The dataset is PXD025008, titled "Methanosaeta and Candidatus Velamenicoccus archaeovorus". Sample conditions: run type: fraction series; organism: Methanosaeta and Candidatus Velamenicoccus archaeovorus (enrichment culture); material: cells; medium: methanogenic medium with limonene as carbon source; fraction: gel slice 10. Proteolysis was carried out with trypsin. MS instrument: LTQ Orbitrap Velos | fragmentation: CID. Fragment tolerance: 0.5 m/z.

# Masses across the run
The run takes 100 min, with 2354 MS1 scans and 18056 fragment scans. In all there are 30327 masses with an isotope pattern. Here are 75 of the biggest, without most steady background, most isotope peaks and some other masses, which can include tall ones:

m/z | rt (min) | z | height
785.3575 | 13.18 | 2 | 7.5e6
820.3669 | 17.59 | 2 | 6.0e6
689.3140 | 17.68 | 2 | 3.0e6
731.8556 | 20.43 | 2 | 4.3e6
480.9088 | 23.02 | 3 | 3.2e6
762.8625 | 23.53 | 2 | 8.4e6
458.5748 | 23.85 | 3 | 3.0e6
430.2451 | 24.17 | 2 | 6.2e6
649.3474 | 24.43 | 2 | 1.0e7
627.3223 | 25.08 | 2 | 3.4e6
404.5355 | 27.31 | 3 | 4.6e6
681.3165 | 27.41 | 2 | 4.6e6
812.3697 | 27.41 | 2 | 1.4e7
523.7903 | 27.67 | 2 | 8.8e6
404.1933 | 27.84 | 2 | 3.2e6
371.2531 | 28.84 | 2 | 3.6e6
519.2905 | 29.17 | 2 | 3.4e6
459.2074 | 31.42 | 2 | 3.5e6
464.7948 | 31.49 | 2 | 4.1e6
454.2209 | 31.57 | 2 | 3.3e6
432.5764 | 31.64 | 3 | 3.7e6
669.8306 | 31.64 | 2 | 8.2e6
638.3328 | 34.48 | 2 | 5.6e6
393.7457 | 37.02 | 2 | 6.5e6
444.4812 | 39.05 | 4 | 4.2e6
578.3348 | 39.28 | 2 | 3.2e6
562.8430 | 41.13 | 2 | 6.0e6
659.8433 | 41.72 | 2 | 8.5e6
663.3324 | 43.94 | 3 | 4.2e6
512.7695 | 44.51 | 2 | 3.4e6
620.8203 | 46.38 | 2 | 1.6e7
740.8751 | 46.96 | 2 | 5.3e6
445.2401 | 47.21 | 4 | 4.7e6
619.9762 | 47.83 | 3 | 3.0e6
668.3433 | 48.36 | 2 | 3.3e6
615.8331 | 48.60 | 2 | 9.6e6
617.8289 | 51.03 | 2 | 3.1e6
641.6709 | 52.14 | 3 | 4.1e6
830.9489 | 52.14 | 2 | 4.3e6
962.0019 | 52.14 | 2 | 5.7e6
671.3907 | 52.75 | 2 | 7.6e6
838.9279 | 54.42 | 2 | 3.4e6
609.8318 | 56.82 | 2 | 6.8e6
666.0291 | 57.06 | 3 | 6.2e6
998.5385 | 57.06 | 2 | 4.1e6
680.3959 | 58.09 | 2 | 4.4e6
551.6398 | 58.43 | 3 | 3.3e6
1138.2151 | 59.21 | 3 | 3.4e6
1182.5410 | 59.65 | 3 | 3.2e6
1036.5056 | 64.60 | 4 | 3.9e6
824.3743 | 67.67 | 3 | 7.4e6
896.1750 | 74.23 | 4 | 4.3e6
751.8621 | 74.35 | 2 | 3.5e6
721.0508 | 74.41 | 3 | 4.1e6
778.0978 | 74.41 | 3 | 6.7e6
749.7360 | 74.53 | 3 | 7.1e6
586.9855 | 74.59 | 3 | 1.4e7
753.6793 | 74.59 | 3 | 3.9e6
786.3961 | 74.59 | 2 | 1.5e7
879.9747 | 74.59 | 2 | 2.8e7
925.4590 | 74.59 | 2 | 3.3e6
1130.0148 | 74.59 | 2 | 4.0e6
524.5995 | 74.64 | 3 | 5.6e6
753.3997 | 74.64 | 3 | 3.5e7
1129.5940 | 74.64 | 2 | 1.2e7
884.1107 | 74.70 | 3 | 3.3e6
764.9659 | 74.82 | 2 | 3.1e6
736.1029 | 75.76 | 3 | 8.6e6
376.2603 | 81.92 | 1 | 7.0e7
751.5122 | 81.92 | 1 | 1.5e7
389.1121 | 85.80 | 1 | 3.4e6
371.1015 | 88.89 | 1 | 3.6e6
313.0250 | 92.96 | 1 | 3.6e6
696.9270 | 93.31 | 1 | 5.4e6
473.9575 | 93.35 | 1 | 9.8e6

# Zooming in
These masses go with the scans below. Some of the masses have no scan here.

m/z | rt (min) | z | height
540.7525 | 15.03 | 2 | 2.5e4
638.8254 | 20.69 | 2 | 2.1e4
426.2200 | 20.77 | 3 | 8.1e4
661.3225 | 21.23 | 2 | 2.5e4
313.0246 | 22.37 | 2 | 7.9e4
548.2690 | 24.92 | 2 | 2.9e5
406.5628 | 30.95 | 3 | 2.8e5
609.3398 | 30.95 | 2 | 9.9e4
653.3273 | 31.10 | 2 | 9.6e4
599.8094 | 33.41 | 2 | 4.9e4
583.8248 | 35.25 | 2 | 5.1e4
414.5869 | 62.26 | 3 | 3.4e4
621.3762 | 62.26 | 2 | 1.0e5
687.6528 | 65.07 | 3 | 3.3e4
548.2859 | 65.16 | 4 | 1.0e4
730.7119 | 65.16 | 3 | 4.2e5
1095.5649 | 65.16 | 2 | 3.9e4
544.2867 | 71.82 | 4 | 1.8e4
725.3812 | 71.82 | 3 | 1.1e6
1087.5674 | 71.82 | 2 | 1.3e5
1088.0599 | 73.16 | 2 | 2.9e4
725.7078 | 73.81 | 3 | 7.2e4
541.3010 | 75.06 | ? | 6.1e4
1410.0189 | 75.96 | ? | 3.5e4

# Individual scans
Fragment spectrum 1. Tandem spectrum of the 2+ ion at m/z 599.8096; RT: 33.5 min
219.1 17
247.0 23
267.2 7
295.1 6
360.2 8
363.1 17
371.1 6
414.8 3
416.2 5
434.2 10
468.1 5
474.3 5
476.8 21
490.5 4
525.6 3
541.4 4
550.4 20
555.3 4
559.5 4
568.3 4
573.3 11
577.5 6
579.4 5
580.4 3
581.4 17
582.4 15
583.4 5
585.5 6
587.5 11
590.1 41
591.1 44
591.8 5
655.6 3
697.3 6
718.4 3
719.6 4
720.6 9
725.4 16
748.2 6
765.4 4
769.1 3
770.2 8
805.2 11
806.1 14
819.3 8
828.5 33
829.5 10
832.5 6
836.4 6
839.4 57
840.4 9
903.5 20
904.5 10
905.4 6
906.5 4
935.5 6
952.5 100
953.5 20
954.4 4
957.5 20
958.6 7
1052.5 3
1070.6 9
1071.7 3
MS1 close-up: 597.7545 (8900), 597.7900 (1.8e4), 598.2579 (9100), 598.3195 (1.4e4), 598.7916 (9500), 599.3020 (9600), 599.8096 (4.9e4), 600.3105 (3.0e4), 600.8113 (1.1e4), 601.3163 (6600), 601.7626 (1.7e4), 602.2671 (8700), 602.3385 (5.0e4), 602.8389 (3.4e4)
Sequence: VFLNQYASEK
Posterior probability: 99%
Interpreted peaks:
363.1: y3+
434.2: y4+
725.4: y6+
839.4: y7+
952.5: y8+
476.8: y8++
550.4: y9++
247.0: b2+
360.2: b3+
474.3: b4+
765.4: b6+
836.4: b7+
1052.5: b9+
416.2: y4-H2O+
935.5: y8-NH3+
819.3: b7-NH3+
219.1: a2+
591.1: parent-H2O++
840.4: y7+ M+1
953.5: y8+ M+1

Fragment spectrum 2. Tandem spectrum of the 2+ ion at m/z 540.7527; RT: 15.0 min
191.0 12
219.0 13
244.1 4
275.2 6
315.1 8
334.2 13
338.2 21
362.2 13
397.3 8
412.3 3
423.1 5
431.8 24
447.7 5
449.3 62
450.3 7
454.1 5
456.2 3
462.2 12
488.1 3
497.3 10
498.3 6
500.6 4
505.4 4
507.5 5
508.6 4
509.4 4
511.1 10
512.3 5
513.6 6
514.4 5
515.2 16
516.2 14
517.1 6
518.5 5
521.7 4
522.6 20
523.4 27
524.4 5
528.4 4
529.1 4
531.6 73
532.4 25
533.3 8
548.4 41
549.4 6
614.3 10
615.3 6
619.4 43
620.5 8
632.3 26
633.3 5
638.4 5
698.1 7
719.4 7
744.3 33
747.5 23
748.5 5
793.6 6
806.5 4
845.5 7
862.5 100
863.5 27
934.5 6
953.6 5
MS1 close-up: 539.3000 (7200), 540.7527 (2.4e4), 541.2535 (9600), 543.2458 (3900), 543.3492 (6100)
Sequence: SMDQAVSSGAK
Posterior probability: 99%
Interpreted peaks:
275.2: y3+
362.2: y4+
449.3: y5+
548.4: y6+
619.4: y7+
747.5: y8+
862.5: y9+
431.8: y9++
497.3: y10++
219.0: b2+
334.2: b3+
462.2: b4+
533.3: b5+
632.3: b6+
719.4: b7+
806.5: b8+
934.5: b10+
515.2: b5-H2O+
614.3: b6-H2O+
191.0: a2+
531.6: parent-H2O++
450.3: y5+ M+1
549.4: y6+ M+1
620.5: y7+ M+1
633.3: b6+ M+1
748.5: y8+ M+1
863.5: y9+ M+1

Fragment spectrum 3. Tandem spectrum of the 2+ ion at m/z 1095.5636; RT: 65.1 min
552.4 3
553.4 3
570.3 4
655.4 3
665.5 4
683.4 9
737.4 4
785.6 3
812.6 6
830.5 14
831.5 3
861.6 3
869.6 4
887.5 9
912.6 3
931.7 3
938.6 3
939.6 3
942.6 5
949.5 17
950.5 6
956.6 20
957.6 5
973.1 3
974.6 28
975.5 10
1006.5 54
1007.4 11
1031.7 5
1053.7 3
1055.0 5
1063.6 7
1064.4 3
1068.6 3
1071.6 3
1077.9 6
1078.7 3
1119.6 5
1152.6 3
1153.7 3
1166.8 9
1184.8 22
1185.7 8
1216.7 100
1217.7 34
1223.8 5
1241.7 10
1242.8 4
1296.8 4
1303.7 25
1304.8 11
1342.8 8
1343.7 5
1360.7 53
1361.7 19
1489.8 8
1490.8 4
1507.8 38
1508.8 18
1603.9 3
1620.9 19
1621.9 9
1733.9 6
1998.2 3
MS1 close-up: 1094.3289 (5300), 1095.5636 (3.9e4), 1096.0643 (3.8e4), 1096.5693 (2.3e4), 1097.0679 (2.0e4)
Sequence: AGVTQIIFGSPLGPDM(ox)TNSIR
Posterior probability: 99%
Interpreted peaks:
737.4: y6+
949.5: y8+
1006.5: y9+
1119.6: y10+
1216.7: y11+
1303.7: y12+
1360.7: y13+
1507.8: y14+
1620.9: y15+
1733.9: y16+
1031.7: y19++
570.3: b6+
683.4: b7+
830.5: b8+
887.5: b9+
974.6: b10+
1071.6: b11+
1184.8: b12+
1241.7: b13+
1342.8: y13-H2O+
1489.8: y14-H2O+
973.1: y18-H2O++
552.4: b6-H2O+
665.5: b7-H2O+
812.6: b8-H2O+
869.6: b9-H2O+
956.6: b10-H2O+
1053.7: b11-H2O+
1166.8: b12-H2O+
1223.8: b13-H2O+
655.4: a7+
831.5: b8+ M+1
950.5: y8+ M+1
975.5: b10+ M+1
1007.4: y9+ M+1
1185.7: b12+ M+1
1217.7: y11+ M+1
1242.8: b13+ M+1
1304.8: y12+ M+1
1361.7: y13+ M+1
1508.8: y14+ M+1
1621.9: y15+ M+1

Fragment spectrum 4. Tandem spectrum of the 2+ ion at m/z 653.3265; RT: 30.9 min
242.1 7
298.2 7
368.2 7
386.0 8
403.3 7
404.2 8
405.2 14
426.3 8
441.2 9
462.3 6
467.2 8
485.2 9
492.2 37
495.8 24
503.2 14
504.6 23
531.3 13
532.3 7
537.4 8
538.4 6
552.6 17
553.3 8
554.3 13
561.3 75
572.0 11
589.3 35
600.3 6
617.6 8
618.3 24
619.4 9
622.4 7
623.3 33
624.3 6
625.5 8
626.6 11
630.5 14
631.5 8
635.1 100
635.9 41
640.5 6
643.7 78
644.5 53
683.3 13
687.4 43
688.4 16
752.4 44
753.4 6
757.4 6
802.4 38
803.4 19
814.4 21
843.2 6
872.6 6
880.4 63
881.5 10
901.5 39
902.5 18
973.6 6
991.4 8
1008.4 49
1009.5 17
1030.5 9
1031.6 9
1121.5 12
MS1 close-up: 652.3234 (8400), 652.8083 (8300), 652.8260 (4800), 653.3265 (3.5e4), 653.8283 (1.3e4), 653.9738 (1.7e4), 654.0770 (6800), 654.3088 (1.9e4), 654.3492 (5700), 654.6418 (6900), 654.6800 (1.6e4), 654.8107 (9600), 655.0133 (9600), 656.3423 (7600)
Sequence: ALIQQEMSTER
Posterior probability: 99%
Interpreted peaks:
405.2: y3+
492.2: y4+
623.3: y5+
752.4: y6+
880.4: y7+
1008.4: y8+
504.6: y8++
1121.5: y9+
561.3: y9++
298.2: b3+
426.3: b4+
554.3: b5+
683.3: b6+
814.4: b7+
901.5: b8+
991.4: y8-NH3+
495.8: y8-H2O++
537.4: b5-NH3+
644.5: parent-H2O++
624.3: y5+ M+1
753.4: y6+ M+1
881.5: y7+ M+1
902.5: b8+ M+1
1009.5: y8+ M+1

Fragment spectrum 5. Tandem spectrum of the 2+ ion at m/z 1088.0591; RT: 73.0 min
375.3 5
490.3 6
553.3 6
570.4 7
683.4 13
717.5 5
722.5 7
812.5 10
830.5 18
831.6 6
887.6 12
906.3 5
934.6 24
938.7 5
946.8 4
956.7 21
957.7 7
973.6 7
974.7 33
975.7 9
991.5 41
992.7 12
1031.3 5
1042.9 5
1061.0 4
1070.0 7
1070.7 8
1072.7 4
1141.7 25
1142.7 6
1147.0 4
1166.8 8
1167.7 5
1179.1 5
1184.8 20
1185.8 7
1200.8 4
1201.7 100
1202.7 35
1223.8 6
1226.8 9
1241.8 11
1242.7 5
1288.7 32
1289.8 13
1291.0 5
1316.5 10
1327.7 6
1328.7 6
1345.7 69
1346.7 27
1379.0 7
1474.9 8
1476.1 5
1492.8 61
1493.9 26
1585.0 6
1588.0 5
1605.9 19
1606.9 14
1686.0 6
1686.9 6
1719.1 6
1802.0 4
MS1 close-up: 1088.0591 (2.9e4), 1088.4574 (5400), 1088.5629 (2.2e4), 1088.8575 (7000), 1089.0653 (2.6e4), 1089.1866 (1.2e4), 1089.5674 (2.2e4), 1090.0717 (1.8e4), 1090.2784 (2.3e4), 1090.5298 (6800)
Relative to scan 3, this peptide measures about 15.01 Da lighter. Shared peaks include scan 3's b6+, b7+, b8+, b9+, b10+, b12+ and b13+. Shifted by that mass: scan 3's y6+ to 722.5, y8+ to 934.6, y9+ to 991.5, y11+ to 1201.7, y12+ to 1288.7.
Sequence: AGVTQIIFGSPLGPDMTN(deam)SIR
Posterior probability: 95%
Interpreted peaks:
375.3: y3+
490.3: y4+
722.5: y6+
934.6: y8+
991.5: y9+
1201.7: y11+
1288.7: y12+
1345.7: y13+
1492.8: y14+
1605.9: y15+
1719.1: y16+
570.4: b6+
683.4: b7+
830.5: b8+
887.6: b9+
974.7: b10+
1184.8: b12+
1241.8: b13+
1585.0: b16+
1686.0: b17+
973.6: y9-H2O+
1327.7: y13-H2O+
1474.9: y14-H2O+
1588.0: y15-H2O+
812.5: b8-H2O+
956.7: b10-H2O+
1166.8: b12-H2O+
1223.8: b13-H2O+
831.6: b8+ M+1
975.7: b10+ M+1
992.7: y9+ M+1
1185.8: b12+ M+1
1202.7: y11+ M+1
1242.7: b13+ M+1
1289.8: y12+ M+1
1346.7: y13+ M+1
1476.1: y14-H2O+ M+1
1493.9: y14+ M+1
1606.9: y15+ M+1
1686.9: b17+ M+1

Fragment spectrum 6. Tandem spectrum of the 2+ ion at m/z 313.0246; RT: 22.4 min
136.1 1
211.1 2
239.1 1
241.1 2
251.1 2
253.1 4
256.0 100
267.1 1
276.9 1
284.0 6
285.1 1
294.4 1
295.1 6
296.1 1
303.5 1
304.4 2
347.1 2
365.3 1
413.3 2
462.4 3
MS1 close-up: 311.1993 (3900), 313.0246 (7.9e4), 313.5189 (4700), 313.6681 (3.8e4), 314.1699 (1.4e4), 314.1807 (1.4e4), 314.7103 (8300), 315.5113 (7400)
Sequence: none found

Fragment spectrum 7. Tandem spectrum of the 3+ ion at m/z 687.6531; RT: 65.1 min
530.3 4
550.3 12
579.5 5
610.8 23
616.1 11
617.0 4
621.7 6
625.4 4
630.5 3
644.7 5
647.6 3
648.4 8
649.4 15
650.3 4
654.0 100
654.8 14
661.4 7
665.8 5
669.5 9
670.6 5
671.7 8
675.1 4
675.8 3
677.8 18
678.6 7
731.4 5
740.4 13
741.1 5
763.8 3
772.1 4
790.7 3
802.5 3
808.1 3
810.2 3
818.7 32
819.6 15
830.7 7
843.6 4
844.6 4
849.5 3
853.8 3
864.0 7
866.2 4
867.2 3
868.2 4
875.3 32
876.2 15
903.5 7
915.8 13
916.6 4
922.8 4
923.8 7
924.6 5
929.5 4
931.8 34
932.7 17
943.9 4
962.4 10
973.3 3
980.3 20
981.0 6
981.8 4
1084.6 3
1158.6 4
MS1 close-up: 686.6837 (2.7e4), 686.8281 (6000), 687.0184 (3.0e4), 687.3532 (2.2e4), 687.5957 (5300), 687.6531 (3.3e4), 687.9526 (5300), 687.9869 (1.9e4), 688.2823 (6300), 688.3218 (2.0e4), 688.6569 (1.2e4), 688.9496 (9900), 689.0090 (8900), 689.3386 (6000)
Sequence: MQLETMDLPVYGYQGMGK
Posterior probability: 65%
Interpreted peaks:
740.4: y7+
903.5: y8+
550.3: y10++
849.5: b7+
962.4: b8+
1158.6: b10+

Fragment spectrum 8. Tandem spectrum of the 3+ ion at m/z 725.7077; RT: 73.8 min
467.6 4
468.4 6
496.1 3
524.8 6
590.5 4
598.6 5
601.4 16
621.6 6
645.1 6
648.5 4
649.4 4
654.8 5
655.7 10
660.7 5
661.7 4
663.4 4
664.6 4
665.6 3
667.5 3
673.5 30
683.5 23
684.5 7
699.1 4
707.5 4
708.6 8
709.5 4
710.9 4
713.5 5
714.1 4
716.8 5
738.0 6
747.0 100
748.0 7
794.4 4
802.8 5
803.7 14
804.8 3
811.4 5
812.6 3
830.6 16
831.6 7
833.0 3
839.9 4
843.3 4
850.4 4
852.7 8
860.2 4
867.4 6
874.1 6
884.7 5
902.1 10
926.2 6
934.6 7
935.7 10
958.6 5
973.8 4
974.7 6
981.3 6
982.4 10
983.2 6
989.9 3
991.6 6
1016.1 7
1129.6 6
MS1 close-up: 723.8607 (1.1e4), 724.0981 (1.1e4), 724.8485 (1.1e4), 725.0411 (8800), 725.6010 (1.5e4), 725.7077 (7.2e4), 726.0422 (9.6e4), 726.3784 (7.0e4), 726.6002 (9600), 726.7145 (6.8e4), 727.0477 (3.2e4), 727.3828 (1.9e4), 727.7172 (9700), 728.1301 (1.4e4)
Same neutral mass as scan 5, at another charge. Shared peaks include that scan's b7+, b8+, y8+ and y9+.
Sequence: AGVTQIIFGSPLGPDMTN(deam)SIR
Posterior probability: 80%
Interpreted peaks:
934.6: y8+
991.6: y9+
601.4: y11++
673.5: y13++
747.0: y14++
803.7: y15++
683.5: b7+
830.6: b8+
935.7: b19-H2O++
684.5: b7+ M+1
831.6: b8+ M+1

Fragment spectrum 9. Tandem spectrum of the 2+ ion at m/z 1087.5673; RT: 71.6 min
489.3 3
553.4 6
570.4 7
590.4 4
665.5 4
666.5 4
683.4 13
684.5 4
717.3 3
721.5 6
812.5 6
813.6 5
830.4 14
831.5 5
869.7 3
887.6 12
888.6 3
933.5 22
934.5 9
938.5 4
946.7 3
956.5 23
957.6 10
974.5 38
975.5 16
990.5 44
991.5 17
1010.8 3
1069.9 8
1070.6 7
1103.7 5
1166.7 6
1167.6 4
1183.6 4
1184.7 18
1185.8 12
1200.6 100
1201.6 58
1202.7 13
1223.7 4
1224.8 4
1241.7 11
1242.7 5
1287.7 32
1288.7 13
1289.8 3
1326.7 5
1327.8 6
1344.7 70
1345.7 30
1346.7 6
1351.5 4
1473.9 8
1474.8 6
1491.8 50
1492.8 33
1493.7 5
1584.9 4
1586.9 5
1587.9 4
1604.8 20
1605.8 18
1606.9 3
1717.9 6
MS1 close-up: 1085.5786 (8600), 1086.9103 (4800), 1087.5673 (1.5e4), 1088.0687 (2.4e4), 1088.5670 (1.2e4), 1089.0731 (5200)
Against scan 5, this peptide measures about 0.98 Da lighter. The peaks in common include scan 5's b6+, b7+, b8+, b9+, b10+, b12+, b13+ and b16+.
Sequence: AGVTQIIFGSPLGPDMTNSIR
Posterior probability: 99%
Interpreted peaks:
489.3: y4+
590.4: y5+
721.5: y6+
933.5: y8+
990.5: y9+
1103.7: y10+
1200.6: y11+
1287.7: y12+
1344.7: y13+
1491.8: y14+
1604.8: y15+
1717.9: y16+
570.4: b6+
683.4: b7+
830.4: b8+
887.6: b9+
974.5: b10+
1184.7: b12+
1241.7: b13+
1584.9: b16+
1183.6: y11-NH3+
1326.7: y13-H2O+
1473.9: y14-H2O+
1586.9: y15-H2O+
553.4: b6-NH3+
665.5: b7-H2O+
812.5: b8-H2O+
956.5: b10-H2O+
1166.7: b12-H2O+
1223.7: b13-H2O+
1224.8: b13-NH3+
684.5: b7+ M+1
831.5: b8+ M+1
888.6: b9+ M+1
934.5: y8+ M+1
975.5: b10+ M+1
991.5: y9+ M+1
1185.8: b12+ M+1
1201.6: y11+ M+1
1242.7: b13+ M+1
1288.7: y12+ M+1
1345.7: y13+ M+1
1492.8: y14+ M+1
1605.8: y15+ M+1

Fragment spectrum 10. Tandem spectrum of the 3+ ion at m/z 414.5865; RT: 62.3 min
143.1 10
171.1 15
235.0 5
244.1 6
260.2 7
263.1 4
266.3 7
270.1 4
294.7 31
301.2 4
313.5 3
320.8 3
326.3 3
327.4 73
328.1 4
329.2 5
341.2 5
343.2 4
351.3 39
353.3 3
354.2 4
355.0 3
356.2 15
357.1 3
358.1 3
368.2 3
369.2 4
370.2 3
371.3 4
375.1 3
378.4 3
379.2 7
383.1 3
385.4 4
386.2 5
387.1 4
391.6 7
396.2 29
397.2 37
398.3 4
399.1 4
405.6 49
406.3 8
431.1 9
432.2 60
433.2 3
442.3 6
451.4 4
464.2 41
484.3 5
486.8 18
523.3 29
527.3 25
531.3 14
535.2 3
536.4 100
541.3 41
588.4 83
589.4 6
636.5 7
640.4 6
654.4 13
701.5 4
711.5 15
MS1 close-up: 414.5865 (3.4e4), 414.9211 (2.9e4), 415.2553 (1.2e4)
Sequence: GIVATVLGVGDIK
Posterior probability: 99%
Interpreted peaks:
260.2: y2+
375.1: y3+
432.2: y4+
531.3: y5+
588.4: y6+
294.7: y6++
701.5: y7+
351.3: y7++
451.4: y9++
486.8: y10++
536.4: y11++
171.1: b2+
270.1: b3+
341.2: b4+
442.3: b5+
541.3: b6+
654.4: b7+
711.5: b8+
356.2: b8++
405.6: b9++
527.3: y11-H2O++
523.3: b6-H2O+
636.5: b7-H2O+
143.1: a2+
433.2: y4+ M+1
589.4: y6+ M+1

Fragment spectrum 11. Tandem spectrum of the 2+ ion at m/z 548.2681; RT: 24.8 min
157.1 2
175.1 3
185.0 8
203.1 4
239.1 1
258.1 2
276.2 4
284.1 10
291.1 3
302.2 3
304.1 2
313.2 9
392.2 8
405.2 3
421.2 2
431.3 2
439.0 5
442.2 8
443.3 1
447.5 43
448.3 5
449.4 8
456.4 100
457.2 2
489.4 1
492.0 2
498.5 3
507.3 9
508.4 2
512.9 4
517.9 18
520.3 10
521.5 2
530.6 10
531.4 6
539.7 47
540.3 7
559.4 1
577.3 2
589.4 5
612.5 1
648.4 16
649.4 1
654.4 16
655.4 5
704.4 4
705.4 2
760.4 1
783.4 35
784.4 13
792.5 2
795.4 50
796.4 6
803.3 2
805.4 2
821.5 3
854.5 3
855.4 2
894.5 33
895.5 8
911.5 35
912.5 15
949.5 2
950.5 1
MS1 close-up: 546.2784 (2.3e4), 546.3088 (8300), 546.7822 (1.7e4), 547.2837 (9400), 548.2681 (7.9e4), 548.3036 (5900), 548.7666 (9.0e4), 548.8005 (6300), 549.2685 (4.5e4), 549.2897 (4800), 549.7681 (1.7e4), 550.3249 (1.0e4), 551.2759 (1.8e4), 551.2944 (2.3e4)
Sequence: AIQEFDTGSK
Posterior probability: 99%
Interpreted peaks:
291.1: y3+
392.2: y4+
507.3: y5+
654.4: y6+
783.4: y7+
911.5: y8+
456.4: y8++
512.9: y9++
185.0: b2+
313.2: b3+
442.2: b4+
589.4: b5+
704.4: b6+
805.4: b7+
949.5: b9+
157.1: a2+
539.7: parent-H2O++
443.3: b4+ M+1
508.4: y5+ M+1
655.4: y6+ M+1
705.4: b6+ M+1
784.4: y7+ M+1
912.5: y8+ M+1
950.5: b9+ M+1

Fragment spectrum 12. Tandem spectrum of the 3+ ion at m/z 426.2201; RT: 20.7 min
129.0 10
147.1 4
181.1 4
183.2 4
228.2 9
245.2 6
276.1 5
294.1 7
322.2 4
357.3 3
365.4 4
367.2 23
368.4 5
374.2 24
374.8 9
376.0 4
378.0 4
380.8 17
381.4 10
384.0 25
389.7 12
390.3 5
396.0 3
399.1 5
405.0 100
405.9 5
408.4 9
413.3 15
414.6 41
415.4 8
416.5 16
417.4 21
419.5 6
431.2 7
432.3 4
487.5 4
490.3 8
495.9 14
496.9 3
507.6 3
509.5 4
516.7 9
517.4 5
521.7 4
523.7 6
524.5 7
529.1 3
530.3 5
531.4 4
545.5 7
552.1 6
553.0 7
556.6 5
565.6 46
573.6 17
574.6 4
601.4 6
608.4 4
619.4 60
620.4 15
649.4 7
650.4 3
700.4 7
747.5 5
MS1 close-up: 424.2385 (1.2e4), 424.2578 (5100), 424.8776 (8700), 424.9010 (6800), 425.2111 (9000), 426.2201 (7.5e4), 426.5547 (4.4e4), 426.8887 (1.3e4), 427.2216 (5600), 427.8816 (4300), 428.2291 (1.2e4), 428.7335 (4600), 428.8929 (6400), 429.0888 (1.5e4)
Sequence: M(ox)PADVKETLEK
Posterior probability: 99%
Interpreted peaks:
147.1: y1+
276.1: y2+
490.3: y4+
619.4: y5+
747.5: y6+
374.2: y6++
516.7: y9++
565.6: y10++
245.2: b2+
431.2: b4+
530.3: b5+
129.0: y1-H2O+
413.3: b4-H2O+
620.4: y5+ M+1

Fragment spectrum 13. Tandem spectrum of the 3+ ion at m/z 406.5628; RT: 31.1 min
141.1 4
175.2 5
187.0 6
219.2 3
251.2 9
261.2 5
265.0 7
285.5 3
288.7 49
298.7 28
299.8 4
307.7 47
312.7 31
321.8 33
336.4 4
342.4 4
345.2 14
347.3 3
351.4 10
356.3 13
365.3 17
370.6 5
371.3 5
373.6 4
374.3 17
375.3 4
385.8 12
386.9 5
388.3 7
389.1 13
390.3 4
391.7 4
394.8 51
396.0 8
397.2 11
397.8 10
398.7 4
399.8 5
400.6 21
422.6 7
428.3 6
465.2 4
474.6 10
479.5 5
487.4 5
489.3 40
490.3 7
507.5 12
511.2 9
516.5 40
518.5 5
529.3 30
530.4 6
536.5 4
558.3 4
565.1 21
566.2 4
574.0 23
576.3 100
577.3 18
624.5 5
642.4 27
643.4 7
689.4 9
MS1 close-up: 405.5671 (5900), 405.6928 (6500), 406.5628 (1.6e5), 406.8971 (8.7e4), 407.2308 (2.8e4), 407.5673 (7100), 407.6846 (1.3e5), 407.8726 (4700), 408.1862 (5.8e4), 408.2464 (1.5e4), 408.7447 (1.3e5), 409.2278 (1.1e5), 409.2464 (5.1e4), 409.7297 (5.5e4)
Sequence: ADKITLSDLNK
Posterior probability: 99%
Interpreted peaks:
261.2: y2+
374.3: y3+
489.3: y4+
576.3: y5+
288.7: y5++
689.4: y6+
345.2: y6++
516.5: y9++
574.0: y10++
187.0: b2+
428.3: b4+
529.3: b5+
642.4: b6+
321.8: b6++
365.3: b7++
479.5: b9++
507.5: y9-H2O++
312.7: b6-H2O++
356.3: b7-H2O++ or y3-H2O+
400.6: parent-H2O+++
375.3: y3+ M+1
490.3: y4+ M+1
530.4: b5+ M+1
577.3: y5+ M+1
643.4: b6+ M+1

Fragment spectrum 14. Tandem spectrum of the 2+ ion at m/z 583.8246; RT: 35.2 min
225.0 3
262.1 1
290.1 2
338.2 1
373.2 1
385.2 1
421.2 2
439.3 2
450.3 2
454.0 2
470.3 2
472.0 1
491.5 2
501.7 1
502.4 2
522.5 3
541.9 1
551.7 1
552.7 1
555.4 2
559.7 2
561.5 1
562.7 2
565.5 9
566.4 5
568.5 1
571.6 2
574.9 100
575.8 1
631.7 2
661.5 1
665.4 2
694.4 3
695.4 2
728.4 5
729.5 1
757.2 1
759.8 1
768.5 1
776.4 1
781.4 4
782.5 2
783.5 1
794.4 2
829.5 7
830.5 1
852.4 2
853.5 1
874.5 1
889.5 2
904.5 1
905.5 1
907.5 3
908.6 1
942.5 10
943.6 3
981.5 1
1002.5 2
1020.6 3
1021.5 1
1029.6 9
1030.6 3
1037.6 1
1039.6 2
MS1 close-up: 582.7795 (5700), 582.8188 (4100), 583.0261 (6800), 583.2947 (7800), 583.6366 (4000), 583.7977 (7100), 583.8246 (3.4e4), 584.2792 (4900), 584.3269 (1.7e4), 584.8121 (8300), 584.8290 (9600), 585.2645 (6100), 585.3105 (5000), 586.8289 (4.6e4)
Sequence: HSITPEELIK
Posterior probability: 99%
Interpreted peaks:
728.4: y6+
829.5: y7+
942.5: y8+
1029.6: y9+
225.0: b2+
794.4: b7+
907.5: b8+
1020.6: b9+
421.2: b4-H2O+
1002.5: b9-H2O+
574.9: parent-H2O++
729.5: y6+ M+1
830.5: y7+ M+1
908.6: b8+ M+1
943.6: y8+ M+1
1021.5: b9+ M+1
1030.6: y9+ M+1

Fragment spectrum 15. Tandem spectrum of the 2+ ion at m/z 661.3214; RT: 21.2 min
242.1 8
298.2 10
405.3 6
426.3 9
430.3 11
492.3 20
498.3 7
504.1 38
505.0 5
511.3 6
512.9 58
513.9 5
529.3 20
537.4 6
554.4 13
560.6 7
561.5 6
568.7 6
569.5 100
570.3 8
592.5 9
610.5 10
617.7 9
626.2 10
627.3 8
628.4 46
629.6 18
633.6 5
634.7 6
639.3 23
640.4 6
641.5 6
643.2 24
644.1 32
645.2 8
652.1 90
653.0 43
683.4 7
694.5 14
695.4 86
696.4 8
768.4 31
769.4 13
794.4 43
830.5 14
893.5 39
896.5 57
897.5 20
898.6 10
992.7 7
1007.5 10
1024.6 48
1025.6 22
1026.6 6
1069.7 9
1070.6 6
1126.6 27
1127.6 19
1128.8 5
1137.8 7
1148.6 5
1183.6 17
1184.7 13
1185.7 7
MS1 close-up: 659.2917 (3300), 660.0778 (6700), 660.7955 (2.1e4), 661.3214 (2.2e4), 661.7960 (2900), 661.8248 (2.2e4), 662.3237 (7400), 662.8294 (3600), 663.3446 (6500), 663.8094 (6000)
Compared with scan 4, this peptide measures about 15.99 Da heavier. Shared peaks include that scan's b3+, b4+, b5+, b6+, y3+ and y4+. Shifted by that mass: scan 4's b7+ to 830.5, y5+ to 639.3, y6+ to 768.4, y7+ to 896.5, y8+ to 1024.6.
Sequence: ALIQQEM(ox)STER
Posterior probability: 99%
Interpreted peaks:
405.3: y3+
492.3: y4+
639.3: y5+
768.4: y6+
896.5: y7+
1024.6: y8+
512.9: y8++
569.5: y9++
626.2: y10++
298.2: b3+
426.3: b4+
554.4: b5+
683.4: b6+
830.5: b7+
1007.5: y8-NH3+
537.4: b5-NH3+
652.1: parent-H2O++
640.4: y5+ M+1
769.4: y6+ M+1
897.5: y7+ M+1
1025.6: y8+ M+1

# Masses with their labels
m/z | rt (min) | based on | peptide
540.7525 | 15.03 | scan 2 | SMDQAVSSGAK
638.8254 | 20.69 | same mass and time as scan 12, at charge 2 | M(ox)PADVKETLEK
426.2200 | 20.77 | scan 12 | M(ox)PADVKETLEK
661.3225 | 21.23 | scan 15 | ALIQQEM(ox)STER
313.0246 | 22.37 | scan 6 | unassigned
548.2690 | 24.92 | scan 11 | AIQEFDTGSK
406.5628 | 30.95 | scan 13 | ADKITLSDLNK
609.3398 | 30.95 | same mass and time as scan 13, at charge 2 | ADKITLSDLNK
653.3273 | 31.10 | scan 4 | ALIQQEMSTER
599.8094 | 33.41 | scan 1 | VFLNQYASEK
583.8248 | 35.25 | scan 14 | HSITPEELIK
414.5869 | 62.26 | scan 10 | GIVATVLGVGDIK
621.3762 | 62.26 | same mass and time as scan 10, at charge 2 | GIVATVLGVGDIK
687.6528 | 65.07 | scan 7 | MQLETMDLPVYGYQGMGK (uncertain)
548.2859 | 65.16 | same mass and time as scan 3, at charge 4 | AGVTQIIFGSPLGPDM(ox)TNSIR
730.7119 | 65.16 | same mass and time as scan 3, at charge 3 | AGVTQIIFGSPLGPDM(ox)TNSIR
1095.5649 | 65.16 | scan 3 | AGVTQIIFGSPLGPDM(ox)TNSIR
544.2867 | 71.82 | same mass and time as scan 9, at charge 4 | AGVTQIIFGSPLGPDMTNSIR
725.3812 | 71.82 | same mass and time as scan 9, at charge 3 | AGVTQIIFGSPLGPDMTNSIR
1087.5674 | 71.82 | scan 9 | AGVTQIIFGSPLGPDMTNSIR
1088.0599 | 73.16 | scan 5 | AGVTQIIFGSPLGPDMTN(deam)SIR
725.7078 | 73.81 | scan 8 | AGVTQIIFGSPLGPDMTN(deam)SIR (uncertain)
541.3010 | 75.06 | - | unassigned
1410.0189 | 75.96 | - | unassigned